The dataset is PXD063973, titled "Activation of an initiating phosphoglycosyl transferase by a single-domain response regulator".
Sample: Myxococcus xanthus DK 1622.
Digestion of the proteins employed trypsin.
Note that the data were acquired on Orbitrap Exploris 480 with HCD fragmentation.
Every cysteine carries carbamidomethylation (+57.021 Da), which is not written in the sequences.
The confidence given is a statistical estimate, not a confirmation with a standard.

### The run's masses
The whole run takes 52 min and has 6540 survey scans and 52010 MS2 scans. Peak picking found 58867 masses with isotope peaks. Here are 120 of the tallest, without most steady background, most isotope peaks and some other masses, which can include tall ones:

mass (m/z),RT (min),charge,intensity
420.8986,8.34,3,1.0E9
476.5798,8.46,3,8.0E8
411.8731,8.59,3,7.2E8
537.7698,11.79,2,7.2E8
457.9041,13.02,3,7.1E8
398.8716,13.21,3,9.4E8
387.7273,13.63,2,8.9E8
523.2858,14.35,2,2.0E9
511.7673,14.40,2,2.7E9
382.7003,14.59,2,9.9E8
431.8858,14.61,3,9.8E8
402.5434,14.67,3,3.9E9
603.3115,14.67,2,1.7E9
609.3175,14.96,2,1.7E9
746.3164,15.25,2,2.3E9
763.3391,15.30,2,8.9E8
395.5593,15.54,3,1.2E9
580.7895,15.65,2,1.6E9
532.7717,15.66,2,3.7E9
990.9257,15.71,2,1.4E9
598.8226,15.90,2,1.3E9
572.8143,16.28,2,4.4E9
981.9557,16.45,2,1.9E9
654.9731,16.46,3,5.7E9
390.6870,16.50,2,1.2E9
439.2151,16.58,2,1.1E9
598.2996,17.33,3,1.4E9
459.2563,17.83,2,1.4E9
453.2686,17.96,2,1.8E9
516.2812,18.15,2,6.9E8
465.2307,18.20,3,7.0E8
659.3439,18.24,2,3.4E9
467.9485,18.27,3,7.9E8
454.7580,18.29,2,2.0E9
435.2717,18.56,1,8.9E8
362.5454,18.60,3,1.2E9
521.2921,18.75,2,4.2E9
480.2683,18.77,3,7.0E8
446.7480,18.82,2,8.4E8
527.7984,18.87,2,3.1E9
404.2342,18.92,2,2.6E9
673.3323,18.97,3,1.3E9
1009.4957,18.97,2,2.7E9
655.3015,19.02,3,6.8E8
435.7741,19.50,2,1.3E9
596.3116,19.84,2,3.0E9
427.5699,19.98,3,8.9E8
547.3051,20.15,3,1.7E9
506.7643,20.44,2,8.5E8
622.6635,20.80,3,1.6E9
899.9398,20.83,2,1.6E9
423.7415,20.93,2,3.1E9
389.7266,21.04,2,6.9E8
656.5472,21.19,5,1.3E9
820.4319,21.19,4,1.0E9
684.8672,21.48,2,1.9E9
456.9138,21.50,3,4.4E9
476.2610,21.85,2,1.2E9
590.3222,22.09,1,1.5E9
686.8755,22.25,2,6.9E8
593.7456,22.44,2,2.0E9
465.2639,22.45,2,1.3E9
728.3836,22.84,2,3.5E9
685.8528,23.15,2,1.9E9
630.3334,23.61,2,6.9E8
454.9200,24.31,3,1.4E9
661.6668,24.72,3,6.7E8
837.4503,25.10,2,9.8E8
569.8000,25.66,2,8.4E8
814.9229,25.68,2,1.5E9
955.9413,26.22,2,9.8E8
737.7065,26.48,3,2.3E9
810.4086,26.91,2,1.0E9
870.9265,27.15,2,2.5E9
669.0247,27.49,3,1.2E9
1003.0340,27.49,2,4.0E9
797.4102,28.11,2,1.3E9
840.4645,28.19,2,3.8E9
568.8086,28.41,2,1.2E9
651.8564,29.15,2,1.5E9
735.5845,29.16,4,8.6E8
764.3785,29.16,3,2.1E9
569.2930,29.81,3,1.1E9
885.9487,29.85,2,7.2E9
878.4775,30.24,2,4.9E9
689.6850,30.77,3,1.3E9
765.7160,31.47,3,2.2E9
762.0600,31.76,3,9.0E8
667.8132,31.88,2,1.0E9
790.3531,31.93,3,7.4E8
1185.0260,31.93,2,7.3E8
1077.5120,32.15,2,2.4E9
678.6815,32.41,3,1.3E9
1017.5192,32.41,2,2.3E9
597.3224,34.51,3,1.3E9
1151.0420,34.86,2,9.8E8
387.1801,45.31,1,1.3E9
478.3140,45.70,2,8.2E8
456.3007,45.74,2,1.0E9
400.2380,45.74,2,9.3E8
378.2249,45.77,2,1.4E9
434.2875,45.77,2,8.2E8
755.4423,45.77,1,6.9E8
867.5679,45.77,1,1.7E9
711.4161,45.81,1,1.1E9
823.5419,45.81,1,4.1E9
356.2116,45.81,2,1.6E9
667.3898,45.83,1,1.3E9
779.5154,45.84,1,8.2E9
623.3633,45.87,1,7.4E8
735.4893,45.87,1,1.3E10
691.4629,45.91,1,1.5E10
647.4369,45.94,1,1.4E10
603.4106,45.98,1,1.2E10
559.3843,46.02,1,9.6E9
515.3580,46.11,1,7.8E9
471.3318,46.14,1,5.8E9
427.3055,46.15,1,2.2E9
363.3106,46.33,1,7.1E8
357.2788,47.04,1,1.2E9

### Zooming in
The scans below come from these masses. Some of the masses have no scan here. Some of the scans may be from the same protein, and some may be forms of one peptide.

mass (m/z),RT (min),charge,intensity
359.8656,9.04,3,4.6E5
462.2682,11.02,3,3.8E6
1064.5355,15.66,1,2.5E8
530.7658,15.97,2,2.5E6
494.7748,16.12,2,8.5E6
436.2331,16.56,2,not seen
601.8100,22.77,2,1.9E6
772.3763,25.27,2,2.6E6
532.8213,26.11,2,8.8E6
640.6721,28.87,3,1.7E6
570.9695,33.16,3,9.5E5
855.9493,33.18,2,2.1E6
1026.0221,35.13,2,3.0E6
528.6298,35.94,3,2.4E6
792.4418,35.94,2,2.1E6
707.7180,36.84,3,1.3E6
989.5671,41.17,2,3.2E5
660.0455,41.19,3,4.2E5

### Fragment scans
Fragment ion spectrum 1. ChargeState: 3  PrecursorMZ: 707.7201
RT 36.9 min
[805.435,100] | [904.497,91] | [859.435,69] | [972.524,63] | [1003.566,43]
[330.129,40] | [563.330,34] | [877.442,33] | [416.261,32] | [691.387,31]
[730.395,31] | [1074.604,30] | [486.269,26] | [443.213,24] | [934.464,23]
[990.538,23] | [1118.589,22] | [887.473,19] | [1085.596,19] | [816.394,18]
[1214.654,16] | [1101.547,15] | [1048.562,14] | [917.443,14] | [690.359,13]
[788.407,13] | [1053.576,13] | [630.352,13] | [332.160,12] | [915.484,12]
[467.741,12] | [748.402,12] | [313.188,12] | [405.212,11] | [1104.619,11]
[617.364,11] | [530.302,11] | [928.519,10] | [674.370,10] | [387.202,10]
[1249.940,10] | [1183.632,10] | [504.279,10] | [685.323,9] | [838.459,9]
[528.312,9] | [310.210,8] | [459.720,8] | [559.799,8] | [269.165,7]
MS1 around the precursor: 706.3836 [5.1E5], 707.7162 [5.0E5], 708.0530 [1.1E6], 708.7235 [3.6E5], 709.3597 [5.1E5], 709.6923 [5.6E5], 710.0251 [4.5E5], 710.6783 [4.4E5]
Identified fragments: 416.261 (y4), 563.330 (y5), 691.387 (y6), 805.435 (y7), 904.497 (y8), 1003.566 (y9), 1074.604 (y10), 313.188 (b3), 877.442 (b8), 934.464 (b9), 1118.589 (b11), 674.370 (y6-NH3), 788.407 (y7-NH3), 887.473 (y8-NH3), 859.435 (b8-H2O), 917.443 (b9-NH3), 1101.547 (b11-NH3), 405.212 (internal-YGLA)
Proposed peptide: IAQSISNYGLAVVNQFGLAR (very high)

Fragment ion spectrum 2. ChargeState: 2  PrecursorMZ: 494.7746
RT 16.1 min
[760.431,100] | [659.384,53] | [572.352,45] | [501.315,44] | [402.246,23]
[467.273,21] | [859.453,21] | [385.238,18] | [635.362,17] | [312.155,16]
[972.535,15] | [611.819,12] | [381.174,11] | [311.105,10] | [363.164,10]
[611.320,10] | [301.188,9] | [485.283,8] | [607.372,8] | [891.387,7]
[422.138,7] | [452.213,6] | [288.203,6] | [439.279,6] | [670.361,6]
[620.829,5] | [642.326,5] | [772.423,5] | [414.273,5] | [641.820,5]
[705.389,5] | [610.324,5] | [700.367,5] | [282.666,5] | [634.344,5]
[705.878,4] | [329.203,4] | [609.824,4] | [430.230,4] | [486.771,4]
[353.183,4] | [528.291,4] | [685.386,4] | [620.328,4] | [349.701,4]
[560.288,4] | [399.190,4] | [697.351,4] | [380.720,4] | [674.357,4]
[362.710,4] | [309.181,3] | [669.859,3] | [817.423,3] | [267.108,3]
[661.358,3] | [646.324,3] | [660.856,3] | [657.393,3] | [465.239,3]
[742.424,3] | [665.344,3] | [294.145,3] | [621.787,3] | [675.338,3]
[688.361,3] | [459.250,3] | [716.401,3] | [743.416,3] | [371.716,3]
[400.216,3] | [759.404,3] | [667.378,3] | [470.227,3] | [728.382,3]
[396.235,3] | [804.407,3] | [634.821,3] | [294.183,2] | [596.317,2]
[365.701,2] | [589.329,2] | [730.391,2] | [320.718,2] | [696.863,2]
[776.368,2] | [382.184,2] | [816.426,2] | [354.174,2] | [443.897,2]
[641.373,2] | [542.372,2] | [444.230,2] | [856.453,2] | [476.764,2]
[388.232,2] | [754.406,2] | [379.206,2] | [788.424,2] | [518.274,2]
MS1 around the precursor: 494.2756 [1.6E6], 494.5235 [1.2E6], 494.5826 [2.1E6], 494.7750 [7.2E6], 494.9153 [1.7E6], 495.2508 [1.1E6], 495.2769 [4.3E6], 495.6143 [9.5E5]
Identified fragments: 288.203 (y2), 402.246 (y3), 501.315 (y4), 572.352 (y5), 659.384 (y6), 760.431 (y7), 380.720 (y7^2), 641.373 (y6-H2O), 742.424 (y7-H2O), 371.716 (y7-H2O^2), 312.155 (b3-H2O), 399.190 (b4-H2O), 470.227 (b5-H2O)
Proposed peptide: EVTSAVNLR (very high)
Apparently also in the isolation window: AQYM[Oxidation]ISDDKIGPK/3 at m/z 494.58, with 301.188 (y3), 363.164 (b3), 414.273 (y4), 657.393 (y6), 772.423 (y7), 859.453 (y8), 972.535 (y9)

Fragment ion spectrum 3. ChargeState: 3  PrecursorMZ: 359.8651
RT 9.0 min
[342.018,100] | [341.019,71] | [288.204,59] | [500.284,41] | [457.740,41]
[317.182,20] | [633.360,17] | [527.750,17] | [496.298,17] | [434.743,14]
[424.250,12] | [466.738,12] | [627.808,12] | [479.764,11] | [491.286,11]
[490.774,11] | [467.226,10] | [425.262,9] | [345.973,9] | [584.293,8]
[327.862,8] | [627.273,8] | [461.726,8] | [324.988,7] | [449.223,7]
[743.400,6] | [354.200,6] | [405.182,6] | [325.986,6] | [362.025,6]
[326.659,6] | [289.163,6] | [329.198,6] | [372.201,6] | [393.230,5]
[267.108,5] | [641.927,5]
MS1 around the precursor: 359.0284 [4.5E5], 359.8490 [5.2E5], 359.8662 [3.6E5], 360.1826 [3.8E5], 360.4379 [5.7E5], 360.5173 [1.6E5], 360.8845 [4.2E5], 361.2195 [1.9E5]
Identified fragments: 288.204 (y2), 425.262 (y3), 496.298 (y4), 633.360 (y5), 317.182 (y5^2), 424.250 (y7^2), 479.764 (y8-H2O^2)
Proposed peptide: TETLHAHLR (very high)

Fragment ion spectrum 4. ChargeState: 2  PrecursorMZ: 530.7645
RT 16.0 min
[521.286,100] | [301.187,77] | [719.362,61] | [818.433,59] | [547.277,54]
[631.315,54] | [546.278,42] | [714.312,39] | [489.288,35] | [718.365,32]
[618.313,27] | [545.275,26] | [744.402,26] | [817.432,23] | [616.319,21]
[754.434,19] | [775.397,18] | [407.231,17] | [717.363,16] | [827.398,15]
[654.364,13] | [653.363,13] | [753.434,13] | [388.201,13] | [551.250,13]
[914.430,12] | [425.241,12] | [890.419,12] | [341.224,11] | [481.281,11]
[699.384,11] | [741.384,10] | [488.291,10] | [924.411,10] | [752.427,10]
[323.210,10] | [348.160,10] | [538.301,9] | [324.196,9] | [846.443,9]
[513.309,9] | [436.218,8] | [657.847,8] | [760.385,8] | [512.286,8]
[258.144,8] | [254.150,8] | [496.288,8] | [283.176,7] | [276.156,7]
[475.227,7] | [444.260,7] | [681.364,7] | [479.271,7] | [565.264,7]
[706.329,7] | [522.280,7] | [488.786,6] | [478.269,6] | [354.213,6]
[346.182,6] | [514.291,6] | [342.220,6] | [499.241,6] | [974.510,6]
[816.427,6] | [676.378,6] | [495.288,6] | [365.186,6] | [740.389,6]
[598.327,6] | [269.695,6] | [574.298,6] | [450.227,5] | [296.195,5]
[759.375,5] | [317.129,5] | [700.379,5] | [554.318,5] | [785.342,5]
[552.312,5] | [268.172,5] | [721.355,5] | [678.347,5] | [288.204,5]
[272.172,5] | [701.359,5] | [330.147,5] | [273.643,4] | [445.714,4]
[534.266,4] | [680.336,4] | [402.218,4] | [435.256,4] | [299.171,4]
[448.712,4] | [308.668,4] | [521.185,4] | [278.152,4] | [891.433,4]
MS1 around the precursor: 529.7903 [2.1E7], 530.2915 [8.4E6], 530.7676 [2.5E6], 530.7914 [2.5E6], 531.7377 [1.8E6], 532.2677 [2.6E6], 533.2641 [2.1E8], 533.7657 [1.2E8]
Identified fragments: 346.182 (y3), 475.227 (y4), 574.298 (y5), 631.315 (y6), 744.402 (y7), 317.129 (b4)
Proposed peptide: GGAMLGVEGNR (high)
Apparently also in the isolation window: QLVTAPM[Oxidation]PGK/2 at m/z 529.29, with 301.187 (y3), 545.275 (y5), 717.363 (y7), 816.427 (y8)

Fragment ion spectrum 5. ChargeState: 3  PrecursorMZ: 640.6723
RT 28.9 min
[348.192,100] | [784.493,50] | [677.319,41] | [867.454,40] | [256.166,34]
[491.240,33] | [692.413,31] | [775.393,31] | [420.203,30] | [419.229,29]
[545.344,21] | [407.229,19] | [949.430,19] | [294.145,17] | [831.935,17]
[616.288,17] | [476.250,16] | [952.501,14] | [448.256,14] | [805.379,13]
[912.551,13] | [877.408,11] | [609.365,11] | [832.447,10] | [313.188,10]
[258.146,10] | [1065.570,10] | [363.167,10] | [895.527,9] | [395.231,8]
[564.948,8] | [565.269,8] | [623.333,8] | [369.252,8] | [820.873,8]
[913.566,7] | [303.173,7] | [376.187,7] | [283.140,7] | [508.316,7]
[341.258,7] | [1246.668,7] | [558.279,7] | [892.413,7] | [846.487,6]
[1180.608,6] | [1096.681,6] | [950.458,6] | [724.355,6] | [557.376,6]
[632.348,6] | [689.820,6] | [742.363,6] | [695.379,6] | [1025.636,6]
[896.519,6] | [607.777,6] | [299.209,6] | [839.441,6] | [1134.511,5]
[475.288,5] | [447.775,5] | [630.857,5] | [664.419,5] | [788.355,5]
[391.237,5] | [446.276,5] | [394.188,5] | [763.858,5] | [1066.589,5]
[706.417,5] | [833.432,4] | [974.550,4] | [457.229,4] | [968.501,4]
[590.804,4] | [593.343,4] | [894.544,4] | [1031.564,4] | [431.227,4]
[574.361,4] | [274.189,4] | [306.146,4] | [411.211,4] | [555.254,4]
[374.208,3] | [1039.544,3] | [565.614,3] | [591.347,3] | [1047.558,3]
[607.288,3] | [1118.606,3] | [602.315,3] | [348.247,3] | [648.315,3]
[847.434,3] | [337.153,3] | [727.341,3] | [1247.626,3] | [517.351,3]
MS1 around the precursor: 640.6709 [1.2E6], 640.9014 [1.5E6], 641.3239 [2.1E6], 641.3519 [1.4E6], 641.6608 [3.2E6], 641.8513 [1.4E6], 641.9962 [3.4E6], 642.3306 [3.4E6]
Identified fragments: 274.189 (y2), 557.376 (y5), 630.857 (y11^2), 695.379 (y12^2), 775.393 (y13^2), 831.935 (y14^2), 867.454 (y15^2), 258.146 (b3), 616.288 (b11-NH3^2)
Proposed peptide: SVAICETFRPSDLGLVR (high)

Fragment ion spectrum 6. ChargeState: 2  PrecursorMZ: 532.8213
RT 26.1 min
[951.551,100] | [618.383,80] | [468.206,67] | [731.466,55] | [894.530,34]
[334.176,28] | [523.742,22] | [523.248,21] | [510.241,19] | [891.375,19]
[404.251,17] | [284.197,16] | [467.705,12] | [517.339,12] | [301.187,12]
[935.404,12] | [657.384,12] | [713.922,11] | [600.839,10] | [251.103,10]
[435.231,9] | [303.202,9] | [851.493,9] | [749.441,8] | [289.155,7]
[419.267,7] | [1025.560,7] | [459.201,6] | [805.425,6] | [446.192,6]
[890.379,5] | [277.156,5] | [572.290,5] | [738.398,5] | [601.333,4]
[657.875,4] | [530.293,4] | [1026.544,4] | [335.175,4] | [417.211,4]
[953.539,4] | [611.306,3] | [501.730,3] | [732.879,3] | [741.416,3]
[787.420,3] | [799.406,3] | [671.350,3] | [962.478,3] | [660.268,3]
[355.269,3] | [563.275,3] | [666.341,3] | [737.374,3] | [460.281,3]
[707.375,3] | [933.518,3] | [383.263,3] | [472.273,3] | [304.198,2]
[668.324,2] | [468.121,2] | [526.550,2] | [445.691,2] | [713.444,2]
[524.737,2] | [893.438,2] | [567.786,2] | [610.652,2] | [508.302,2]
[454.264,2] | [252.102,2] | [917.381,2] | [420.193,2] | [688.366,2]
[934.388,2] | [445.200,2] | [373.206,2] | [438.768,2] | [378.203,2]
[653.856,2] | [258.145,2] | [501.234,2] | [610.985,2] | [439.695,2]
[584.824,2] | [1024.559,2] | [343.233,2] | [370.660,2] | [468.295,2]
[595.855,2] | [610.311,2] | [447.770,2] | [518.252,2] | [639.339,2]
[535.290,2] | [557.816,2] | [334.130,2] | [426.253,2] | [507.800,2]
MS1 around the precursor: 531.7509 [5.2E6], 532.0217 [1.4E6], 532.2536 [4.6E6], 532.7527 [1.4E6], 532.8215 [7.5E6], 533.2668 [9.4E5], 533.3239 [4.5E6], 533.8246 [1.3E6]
Identified fragments: 303.202 (y3), 404.251 (y4), 517.339 (y5), 618.383 (y6), 731.466 (y7), 894.530 (y8), 447.770 (y8^2), 951.551 (y9), 334.176 (b3), 530.293 (b5-H2O), 258.145 (internal-TGV), 277.156 (internal-YI), 373.206 (internal-TITG), 378.203 (internal-YIT)
Proposed peptide: IGYITITGVK (very high)

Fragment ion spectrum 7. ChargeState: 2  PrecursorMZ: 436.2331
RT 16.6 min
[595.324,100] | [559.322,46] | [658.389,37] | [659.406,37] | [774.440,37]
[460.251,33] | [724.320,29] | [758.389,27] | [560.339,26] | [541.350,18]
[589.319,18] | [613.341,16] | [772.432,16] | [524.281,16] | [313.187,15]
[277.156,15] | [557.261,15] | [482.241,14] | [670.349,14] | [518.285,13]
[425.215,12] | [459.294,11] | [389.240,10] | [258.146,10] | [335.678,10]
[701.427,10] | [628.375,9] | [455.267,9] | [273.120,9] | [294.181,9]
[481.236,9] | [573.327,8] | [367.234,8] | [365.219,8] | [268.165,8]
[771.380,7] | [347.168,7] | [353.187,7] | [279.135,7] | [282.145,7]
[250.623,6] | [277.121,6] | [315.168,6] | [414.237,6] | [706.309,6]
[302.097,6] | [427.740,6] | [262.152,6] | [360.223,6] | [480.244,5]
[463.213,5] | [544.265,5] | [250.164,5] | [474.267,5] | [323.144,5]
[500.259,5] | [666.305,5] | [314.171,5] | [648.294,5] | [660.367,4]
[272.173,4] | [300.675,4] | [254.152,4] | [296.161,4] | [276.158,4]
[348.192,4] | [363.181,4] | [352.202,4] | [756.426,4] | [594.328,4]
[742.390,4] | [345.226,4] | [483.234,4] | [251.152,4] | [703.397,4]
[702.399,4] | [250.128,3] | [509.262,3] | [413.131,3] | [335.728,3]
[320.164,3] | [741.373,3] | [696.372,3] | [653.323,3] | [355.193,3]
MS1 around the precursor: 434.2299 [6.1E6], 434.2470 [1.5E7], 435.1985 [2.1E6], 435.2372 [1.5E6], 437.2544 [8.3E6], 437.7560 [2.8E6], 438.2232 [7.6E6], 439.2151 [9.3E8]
Identified fragments: 262.152 (y2), 425.215 (y3), 524.281 (y4), 595.324 (y5), 758.389 (y6), 277.156 (b2), 348.192 (b3)
Proposed peptide: LYAVYSR (high)

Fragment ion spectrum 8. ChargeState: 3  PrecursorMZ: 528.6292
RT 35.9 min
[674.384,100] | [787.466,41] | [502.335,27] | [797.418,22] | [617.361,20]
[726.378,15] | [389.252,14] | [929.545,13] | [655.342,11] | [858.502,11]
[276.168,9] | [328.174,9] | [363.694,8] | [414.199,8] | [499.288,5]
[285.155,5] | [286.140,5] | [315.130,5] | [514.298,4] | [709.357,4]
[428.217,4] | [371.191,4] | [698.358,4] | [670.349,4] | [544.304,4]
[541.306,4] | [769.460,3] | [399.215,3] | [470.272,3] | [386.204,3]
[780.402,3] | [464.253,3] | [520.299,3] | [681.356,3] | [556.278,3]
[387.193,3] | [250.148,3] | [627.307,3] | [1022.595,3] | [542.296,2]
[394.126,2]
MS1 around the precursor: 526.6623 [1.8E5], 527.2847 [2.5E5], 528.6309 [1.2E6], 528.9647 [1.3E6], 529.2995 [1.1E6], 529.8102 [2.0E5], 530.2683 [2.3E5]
Identified fragments: 276.168 (y2), 389.252 (y3), 502.335 (y4), 617.361 (y5), 674.384 (y6), 787.466 (y7), 858.502 (y8), 929.545 (y9), 285.155 (b3), 414.199 (b4), 655.342 (b6), 726.378 (b7), 797.418 (b8), 769.460 (y7-H2O), 520.299 (y10-H2O^2), 709.357 (b7-NH3), 386.204 (a4), 286.140 (internal-IGD), 315.130 (internal-GQE), 371.191 (internal-QEI), 428.217 (internal-GQEI)
Proposed peptide: VGQEIQAAIGDLLTR (very high)

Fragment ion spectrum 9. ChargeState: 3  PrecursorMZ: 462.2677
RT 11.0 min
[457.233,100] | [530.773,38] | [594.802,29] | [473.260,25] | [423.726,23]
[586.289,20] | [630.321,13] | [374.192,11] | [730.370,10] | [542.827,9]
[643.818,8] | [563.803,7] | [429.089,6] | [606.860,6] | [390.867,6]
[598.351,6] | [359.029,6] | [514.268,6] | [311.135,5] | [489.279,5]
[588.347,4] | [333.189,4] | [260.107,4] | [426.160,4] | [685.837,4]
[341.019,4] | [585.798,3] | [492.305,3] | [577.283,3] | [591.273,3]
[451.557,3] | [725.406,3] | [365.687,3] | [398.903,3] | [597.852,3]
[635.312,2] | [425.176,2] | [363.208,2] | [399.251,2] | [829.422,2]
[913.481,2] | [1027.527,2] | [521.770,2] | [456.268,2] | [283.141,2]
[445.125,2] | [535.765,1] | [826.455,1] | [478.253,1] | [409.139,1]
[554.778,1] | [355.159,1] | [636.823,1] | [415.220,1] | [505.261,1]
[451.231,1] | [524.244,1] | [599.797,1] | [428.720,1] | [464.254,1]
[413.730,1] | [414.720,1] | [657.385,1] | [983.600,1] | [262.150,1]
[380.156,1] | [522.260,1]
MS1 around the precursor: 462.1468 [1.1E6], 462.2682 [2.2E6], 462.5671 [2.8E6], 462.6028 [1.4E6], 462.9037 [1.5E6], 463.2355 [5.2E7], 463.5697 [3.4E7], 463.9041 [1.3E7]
Identified fragments: 399.251 (y7^2), 983.600 (y9), 492.305 (y9^2), 542.827 (y10^2), 606.860 (y11^2), 657.385 (y12^2), 597.852 (y11-H2O^2), 598.351 (y11-NH3^2), 283.141 (b3-H2O), 456.268 (p-H2O^3)
Proposed peptide: ATQTSVQRPVAVK (high)

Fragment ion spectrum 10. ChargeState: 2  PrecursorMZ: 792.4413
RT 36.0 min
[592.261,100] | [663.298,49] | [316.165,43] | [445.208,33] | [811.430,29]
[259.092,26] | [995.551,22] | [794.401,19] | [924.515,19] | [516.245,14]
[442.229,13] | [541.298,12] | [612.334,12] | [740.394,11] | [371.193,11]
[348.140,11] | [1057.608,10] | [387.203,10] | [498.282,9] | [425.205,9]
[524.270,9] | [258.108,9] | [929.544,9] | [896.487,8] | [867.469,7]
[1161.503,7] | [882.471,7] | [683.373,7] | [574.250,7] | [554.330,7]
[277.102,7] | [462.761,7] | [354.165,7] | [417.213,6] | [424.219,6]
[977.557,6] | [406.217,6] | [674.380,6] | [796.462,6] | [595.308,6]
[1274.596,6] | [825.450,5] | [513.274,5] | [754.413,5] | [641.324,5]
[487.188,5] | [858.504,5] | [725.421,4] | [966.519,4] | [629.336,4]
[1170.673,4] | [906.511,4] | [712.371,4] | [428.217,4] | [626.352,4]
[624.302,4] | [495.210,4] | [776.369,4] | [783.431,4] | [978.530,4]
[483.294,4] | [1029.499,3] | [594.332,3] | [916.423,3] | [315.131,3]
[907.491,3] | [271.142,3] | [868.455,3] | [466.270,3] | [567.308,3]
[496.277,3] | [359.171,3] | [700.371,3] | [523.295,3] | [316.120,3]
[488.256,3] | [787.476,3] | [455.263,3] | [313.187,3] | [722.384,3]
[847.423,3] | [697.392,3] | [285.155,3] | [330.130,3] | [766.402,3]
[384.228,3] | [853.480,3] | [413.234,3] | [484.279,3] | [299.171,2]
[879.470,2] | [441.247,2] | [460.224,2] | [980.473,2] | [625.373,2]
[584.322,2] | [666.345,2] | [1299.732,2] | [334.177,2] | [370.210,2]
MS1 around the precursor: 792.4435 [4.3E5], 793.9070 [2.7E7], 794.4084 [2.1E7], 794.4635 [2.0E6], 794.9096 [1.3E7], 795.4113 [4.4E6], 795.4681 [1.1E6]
Same neutral mass as scan 8, in a different charge state and at about the same time. The peaks in common include scan 8's b3, y6, y7, y8 and y9.
Identified fragments: 674.380 (y6), 787.476 (y7), 858.504 (y8), 929.544 (y9), 1057.608 (y10), 1170.673 (y11), 1299.732 (y12), 285.155 (b3), 783.431 (p-H2O^2)
Proposed peptide: VGQEIQAAIGDLLTR (high)

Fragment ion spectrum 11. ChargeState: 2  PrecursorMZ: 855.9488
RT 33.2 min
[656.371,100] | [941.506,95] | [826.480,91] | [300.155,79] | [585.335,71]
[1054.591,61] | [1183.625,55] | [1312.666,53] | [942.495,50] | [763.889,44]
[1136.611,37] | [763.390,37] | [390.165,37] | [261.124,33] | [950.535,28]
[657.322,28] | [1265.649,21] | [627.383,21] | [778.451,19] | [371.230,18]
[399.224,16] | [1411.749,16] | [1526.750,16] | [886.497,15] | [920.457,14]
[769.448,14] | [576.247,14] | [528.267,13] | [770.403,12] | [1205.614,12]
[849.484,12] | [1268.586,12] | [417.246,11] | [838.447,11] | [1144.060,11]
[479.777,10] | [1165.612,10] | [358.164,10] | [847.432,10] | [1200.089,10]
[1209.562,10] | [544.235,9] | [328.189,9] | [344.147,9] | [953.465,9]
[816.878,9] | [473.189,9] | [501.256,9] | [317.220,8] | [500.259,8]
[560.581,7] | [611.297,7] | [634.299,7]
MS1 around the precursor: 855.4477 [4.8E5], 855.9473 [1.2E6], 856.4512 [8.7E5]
Identified fragments: 417.246 (y3), 585.335 (y5), 656.371 (y6), 769.448 (y7), 826.480 (y8), 941.506 (y9), 1054.591 (y10), 1183.625 (y11), 1312.666 (y12), 1411.749 (y13), 763.889 (y14^2), 300.155 (b3), 399.224 (b4), 528.267 (b5), 770.403 (b7), 1165.612 (y11-H2O), 1205.614 (b12-H2O), 371.230 (a4), 847.432 (p-NH3^2), 328.189 (internal-LDV), 344.147 (internal-DVE), 358.164 (internal-VEE), 473.189 (internal-DVEE)
Proposed peptide: ALDVEELDGIAPALER (very high)

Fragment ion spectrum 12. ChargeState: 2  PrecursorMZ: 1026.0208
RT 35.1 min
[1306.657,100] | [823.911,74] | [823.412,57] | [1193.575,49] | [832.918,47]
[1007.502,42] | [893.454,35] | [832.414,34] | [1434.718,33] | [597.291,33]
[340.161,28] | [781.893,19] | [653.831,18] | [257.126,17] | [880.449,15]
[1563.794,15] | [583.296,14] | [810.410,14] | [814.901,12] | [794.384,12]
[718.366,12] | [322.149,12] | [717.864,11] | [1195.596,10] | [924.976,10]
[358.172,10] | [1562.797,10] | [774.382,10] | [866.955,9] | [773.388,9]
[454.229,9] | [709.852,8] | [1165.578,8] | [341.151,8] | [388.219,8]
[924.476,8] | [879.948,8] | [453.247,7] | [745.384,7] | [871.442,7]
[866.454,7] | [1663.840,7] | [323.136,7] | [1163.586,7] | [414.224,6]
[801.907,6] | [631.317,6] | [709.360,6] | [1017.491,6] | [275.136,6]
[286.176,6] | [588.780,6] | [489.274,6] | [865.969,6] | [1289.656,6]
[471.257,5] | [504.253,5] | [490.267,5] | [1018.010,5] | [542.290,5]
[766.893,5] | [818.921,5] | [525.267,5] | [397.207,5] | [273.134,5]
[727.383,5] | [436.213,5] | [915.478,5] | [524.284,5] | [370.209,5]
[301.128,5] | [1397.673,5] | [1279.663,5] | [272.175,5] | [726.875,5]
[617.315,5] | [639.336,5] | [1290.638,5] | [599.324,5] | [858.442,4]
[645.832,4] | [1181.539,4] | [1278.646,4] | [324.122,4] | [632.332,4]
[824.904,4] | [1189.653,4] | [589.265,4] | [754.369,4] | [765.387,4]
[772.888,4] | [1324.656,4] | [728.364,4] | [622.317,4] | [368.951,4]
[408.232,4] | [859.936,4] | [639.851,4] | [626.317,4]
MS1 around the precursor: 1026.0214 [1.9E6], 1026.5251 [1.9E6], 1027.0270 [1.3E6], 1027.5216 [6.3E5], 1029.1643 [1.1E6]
Identified fragments: no ion series assigned
Proposed peptide: not identified

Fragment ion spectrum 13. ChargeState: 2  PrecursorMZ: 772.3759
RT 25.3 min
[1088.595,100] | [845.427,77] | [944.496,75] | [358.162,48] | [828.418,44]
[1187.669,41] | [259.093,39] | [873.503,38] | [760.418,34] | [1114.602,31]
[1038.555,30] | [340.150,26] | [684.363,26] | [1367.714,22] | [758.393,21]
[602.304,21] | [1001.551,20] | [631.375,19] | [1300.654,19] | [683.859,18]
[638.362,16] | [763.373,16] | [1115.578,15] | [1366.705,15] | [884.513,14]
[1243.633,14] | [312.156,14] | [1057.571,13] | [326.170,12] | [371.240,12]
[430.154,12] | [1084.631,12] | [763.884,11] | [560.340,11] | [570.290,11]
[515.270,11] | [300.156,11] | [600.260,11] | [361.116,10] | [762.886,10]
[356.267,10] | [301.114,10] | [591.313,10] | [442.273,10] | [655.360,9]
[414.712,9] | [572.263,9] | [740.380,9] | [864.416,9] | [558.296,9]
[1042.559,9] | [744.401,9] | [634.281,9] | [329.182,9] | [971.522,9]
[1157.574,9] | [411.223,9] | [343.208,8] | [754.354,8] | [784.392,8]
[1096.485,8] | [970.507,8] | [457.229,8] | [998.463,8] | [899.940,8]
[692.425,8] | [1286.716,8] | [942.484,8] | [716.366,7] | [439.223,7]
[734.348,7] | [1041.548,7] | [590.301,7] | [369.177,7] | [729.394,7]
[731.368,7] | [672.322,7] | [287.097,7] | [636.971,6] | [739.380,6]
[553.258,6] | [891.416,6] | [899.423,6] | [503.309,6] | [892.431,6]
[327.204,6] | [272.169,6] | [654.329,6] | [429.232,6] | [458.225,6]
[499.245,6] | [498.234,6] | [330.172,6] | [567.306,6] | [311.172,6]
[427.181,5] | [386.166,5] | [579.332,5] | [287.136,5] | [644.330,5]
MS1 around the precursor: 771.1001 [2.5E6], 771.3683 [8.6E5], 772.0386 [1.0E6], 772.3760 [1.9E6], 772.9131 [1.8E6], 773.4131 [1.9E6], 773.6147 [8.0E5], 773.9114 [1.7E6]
Identified fragments: 515.270 (y4), 602.304 (y5), 758.393 (y7), 845.427 (y8), 944.496 (y9), 1057.571 (y10), 1114.602 (y11), 1243.633 (y12), 1300.654 (y13), 301.114 (b3), 430.154 (b4), 600.260 (b6), 740.380 (y7-H2O), 572.263 (a6), 763.373 (p-H2O^2), 300.156 (internal-EGI)
Proposed peptide: NEGEGIVSGVSGPWR (very high)
Apparently also in the isolation window: EEVVSQLEAGGSVLK/2 at m/z 772.91, with 259.093 (b2), 358.162 (b3), 457.229 (b4), 560.340 (y6), 631.375 (y7), 672.322 (b6), 760.418 (y8), 873.503 (y9), 1088.595 (y11)

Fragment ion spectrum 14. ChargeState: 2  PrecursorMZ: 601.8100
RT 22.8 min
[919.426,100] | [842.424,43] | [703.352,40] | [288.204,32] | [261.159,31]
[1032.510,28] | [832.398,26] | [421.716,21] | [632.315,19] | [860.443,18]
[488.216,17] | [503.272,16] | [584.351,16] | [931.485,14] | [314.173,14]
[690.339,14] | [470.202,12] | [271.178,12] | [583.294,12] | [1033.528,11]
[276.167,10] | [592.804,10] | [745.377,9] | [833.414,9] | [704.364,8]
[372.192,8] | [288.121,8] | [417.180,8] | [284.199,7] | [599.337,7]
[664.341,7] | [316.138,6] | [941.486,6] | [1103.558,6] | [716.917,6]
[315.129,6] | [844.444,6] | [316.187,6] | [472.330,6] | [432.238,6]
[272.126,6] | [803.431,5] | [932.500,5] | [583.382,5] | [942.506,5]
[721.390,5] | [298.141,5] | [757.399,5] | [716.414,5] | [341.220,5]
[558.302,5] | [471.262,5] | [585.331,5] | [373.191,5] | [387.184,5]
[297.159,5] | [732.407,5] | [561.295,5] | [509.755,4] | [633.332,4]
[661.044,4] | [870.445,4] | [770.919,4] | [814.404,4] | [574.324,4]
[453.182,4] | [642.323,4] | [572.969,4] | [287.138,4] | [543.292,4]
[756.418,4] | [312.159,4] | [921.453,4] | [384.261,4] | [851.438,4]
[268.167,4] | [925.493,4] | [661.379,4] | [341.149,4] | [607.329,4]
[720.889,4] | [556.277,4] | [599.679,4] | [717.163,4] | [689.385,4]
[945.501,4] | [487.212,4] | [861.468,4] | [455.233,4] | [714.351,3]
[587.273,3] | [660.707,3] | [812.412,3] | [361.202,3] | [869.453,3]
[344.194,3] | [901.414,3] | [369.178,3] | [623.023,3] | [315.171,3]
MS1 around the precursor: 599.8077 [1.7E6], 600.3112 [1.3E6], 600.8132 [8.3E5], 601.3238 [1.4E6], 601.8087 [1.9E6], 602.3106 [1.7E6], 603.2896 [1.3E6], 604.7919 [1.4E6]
Identified fragments: 361.202 (y2), 432.238 (y3), 503.272 (y4), 632.315 (y5), 703.352 (y6), 832.398 (y7), 919.426 (y8), 1032.510 (y9), 1103.558 (y10), 284.199 (b3), 842.424 (b9), 901.414 (y8-H2O), 592.804 (p-H2O^2), 272.126 (internal-AEA), 288.121 (internal-SEA)
Proposed peptide: VAISEAEAAWR (very high)

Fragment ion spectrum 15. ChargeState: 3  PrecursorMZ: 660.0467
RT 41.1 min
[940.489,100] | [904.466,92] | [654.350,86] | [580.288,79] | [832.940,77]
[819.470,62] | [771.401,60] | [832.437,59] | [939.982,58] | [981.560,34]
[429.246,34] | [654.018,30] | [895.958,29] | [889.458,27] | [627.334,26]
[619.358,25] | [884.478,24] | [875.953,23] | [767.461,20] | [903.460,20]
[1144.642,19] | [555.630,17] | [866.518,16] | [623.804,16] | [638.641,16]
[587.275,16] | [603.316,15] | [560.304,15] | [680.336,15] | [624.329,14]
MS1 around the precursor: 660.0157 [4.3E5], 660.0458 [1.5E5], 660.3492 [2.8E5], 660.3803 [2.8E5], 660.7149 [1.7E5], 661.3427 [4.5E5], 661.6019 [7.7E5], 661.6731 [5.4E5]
Identified fragments: 429.246 (y4), 771.401 (y7), 884.478 (y8), 767.461 (b8), 866.518 (b9), 981.560 (b10)
Proposed peptide: LIGLEVAAVDLLDVQGQPK (high)

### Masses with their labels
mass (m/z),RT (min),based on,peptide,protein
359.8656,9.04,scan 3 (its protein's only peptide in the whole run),TETLHAHLR,FHA domain protein (Q1CYL7) (rests on one peptide)
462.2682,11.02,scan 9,ATQTSVQRPVAVK,non-specific serine/threonine protein kinase (Q1D736)
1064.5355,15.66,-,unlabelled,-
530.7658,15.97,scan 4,GGAMLGVEGNR,FAD-binding domain protein (Q1D4E6)
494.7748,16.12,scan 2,EVTSAVNLR,rbfA
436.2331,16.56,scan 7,LYAVYSR,prolyl oligopeptidase (Q1D170)
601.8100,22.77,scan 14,VAISEAEAAWR,Chromosome segregation protein SMC (Q1D6I0)
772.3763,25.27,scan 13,NEGEGIVSGVSGPWR,prolyl oligopeptidase (Q1D170)
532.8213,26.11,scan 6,IGYITITGVK,rbfA
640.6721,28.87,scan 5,SVAICETFRPSDLGLVR,FAD-binding domain protein (Q1D4E6)
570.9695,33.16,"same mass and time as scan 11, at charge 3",ALDVEELDGIAPALER,Chromosome segregation protein SMC (Q1D6I0)
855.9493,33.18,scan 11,ALDVEELDGIAPALER,Chromosome segregation protein SMC (Q1D6I0)
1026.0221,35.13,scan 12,unlabelled,-
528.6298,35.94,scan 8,VGQEIQAAIGDLLTR,rbfA
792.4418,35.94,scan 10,VGQEIQAAIGDLLTR,rbfA
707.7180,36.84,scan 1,IAQSISNYGLAVVNQFGLAR,"Alpha-L-glutamate ligases, RimK family (Q1D7V4)"
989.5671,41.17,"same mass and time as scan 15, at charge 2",LIGLEVAAVDLLDVQGQPK,"Alpha-L-glutamate ligases, RimK family (Q1D7V4)"
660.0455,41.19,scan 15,LIGLEVAAVDLLDVQGQPK,"Alpha-L-glutamate ligases, RimK family (Q1D7V4)"

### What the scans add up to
- Scans 1 and 15: 2 peptides of Alpha-L-glutamate ligases, RimK family (MXAN_3061, Q1D7V4). These scans cover residues 65-84 and 238-256 of its 333 residues.
- Scans 2, 6, 8 and 10: 3 peptides of Ribosome-binding factor A (rbfA, Q1DAM4). These scans cover residues 10-24, 32-41 and 79-87 of its 119 residues.
- Scans 4 and 5: 2 peptides of FAD-binding domain protein (MXAN_4302, Q1D4E6). These scans cover residues 234-244 and 589-605 of its 847 residues.
- Scans 7 and 13: 2 peptides of prolyl oligopeptidase (MXAN_5460, Q1D170). These scans cover residues 335-341 and 371-385 of its 692 residues.
- Scans 11 and 14: 2 peptides of Chromosome segregation protein SMC (MXAN_3550, Q1D6I0). These scans cover residues 226-236 and 382-397 of its 633 residues.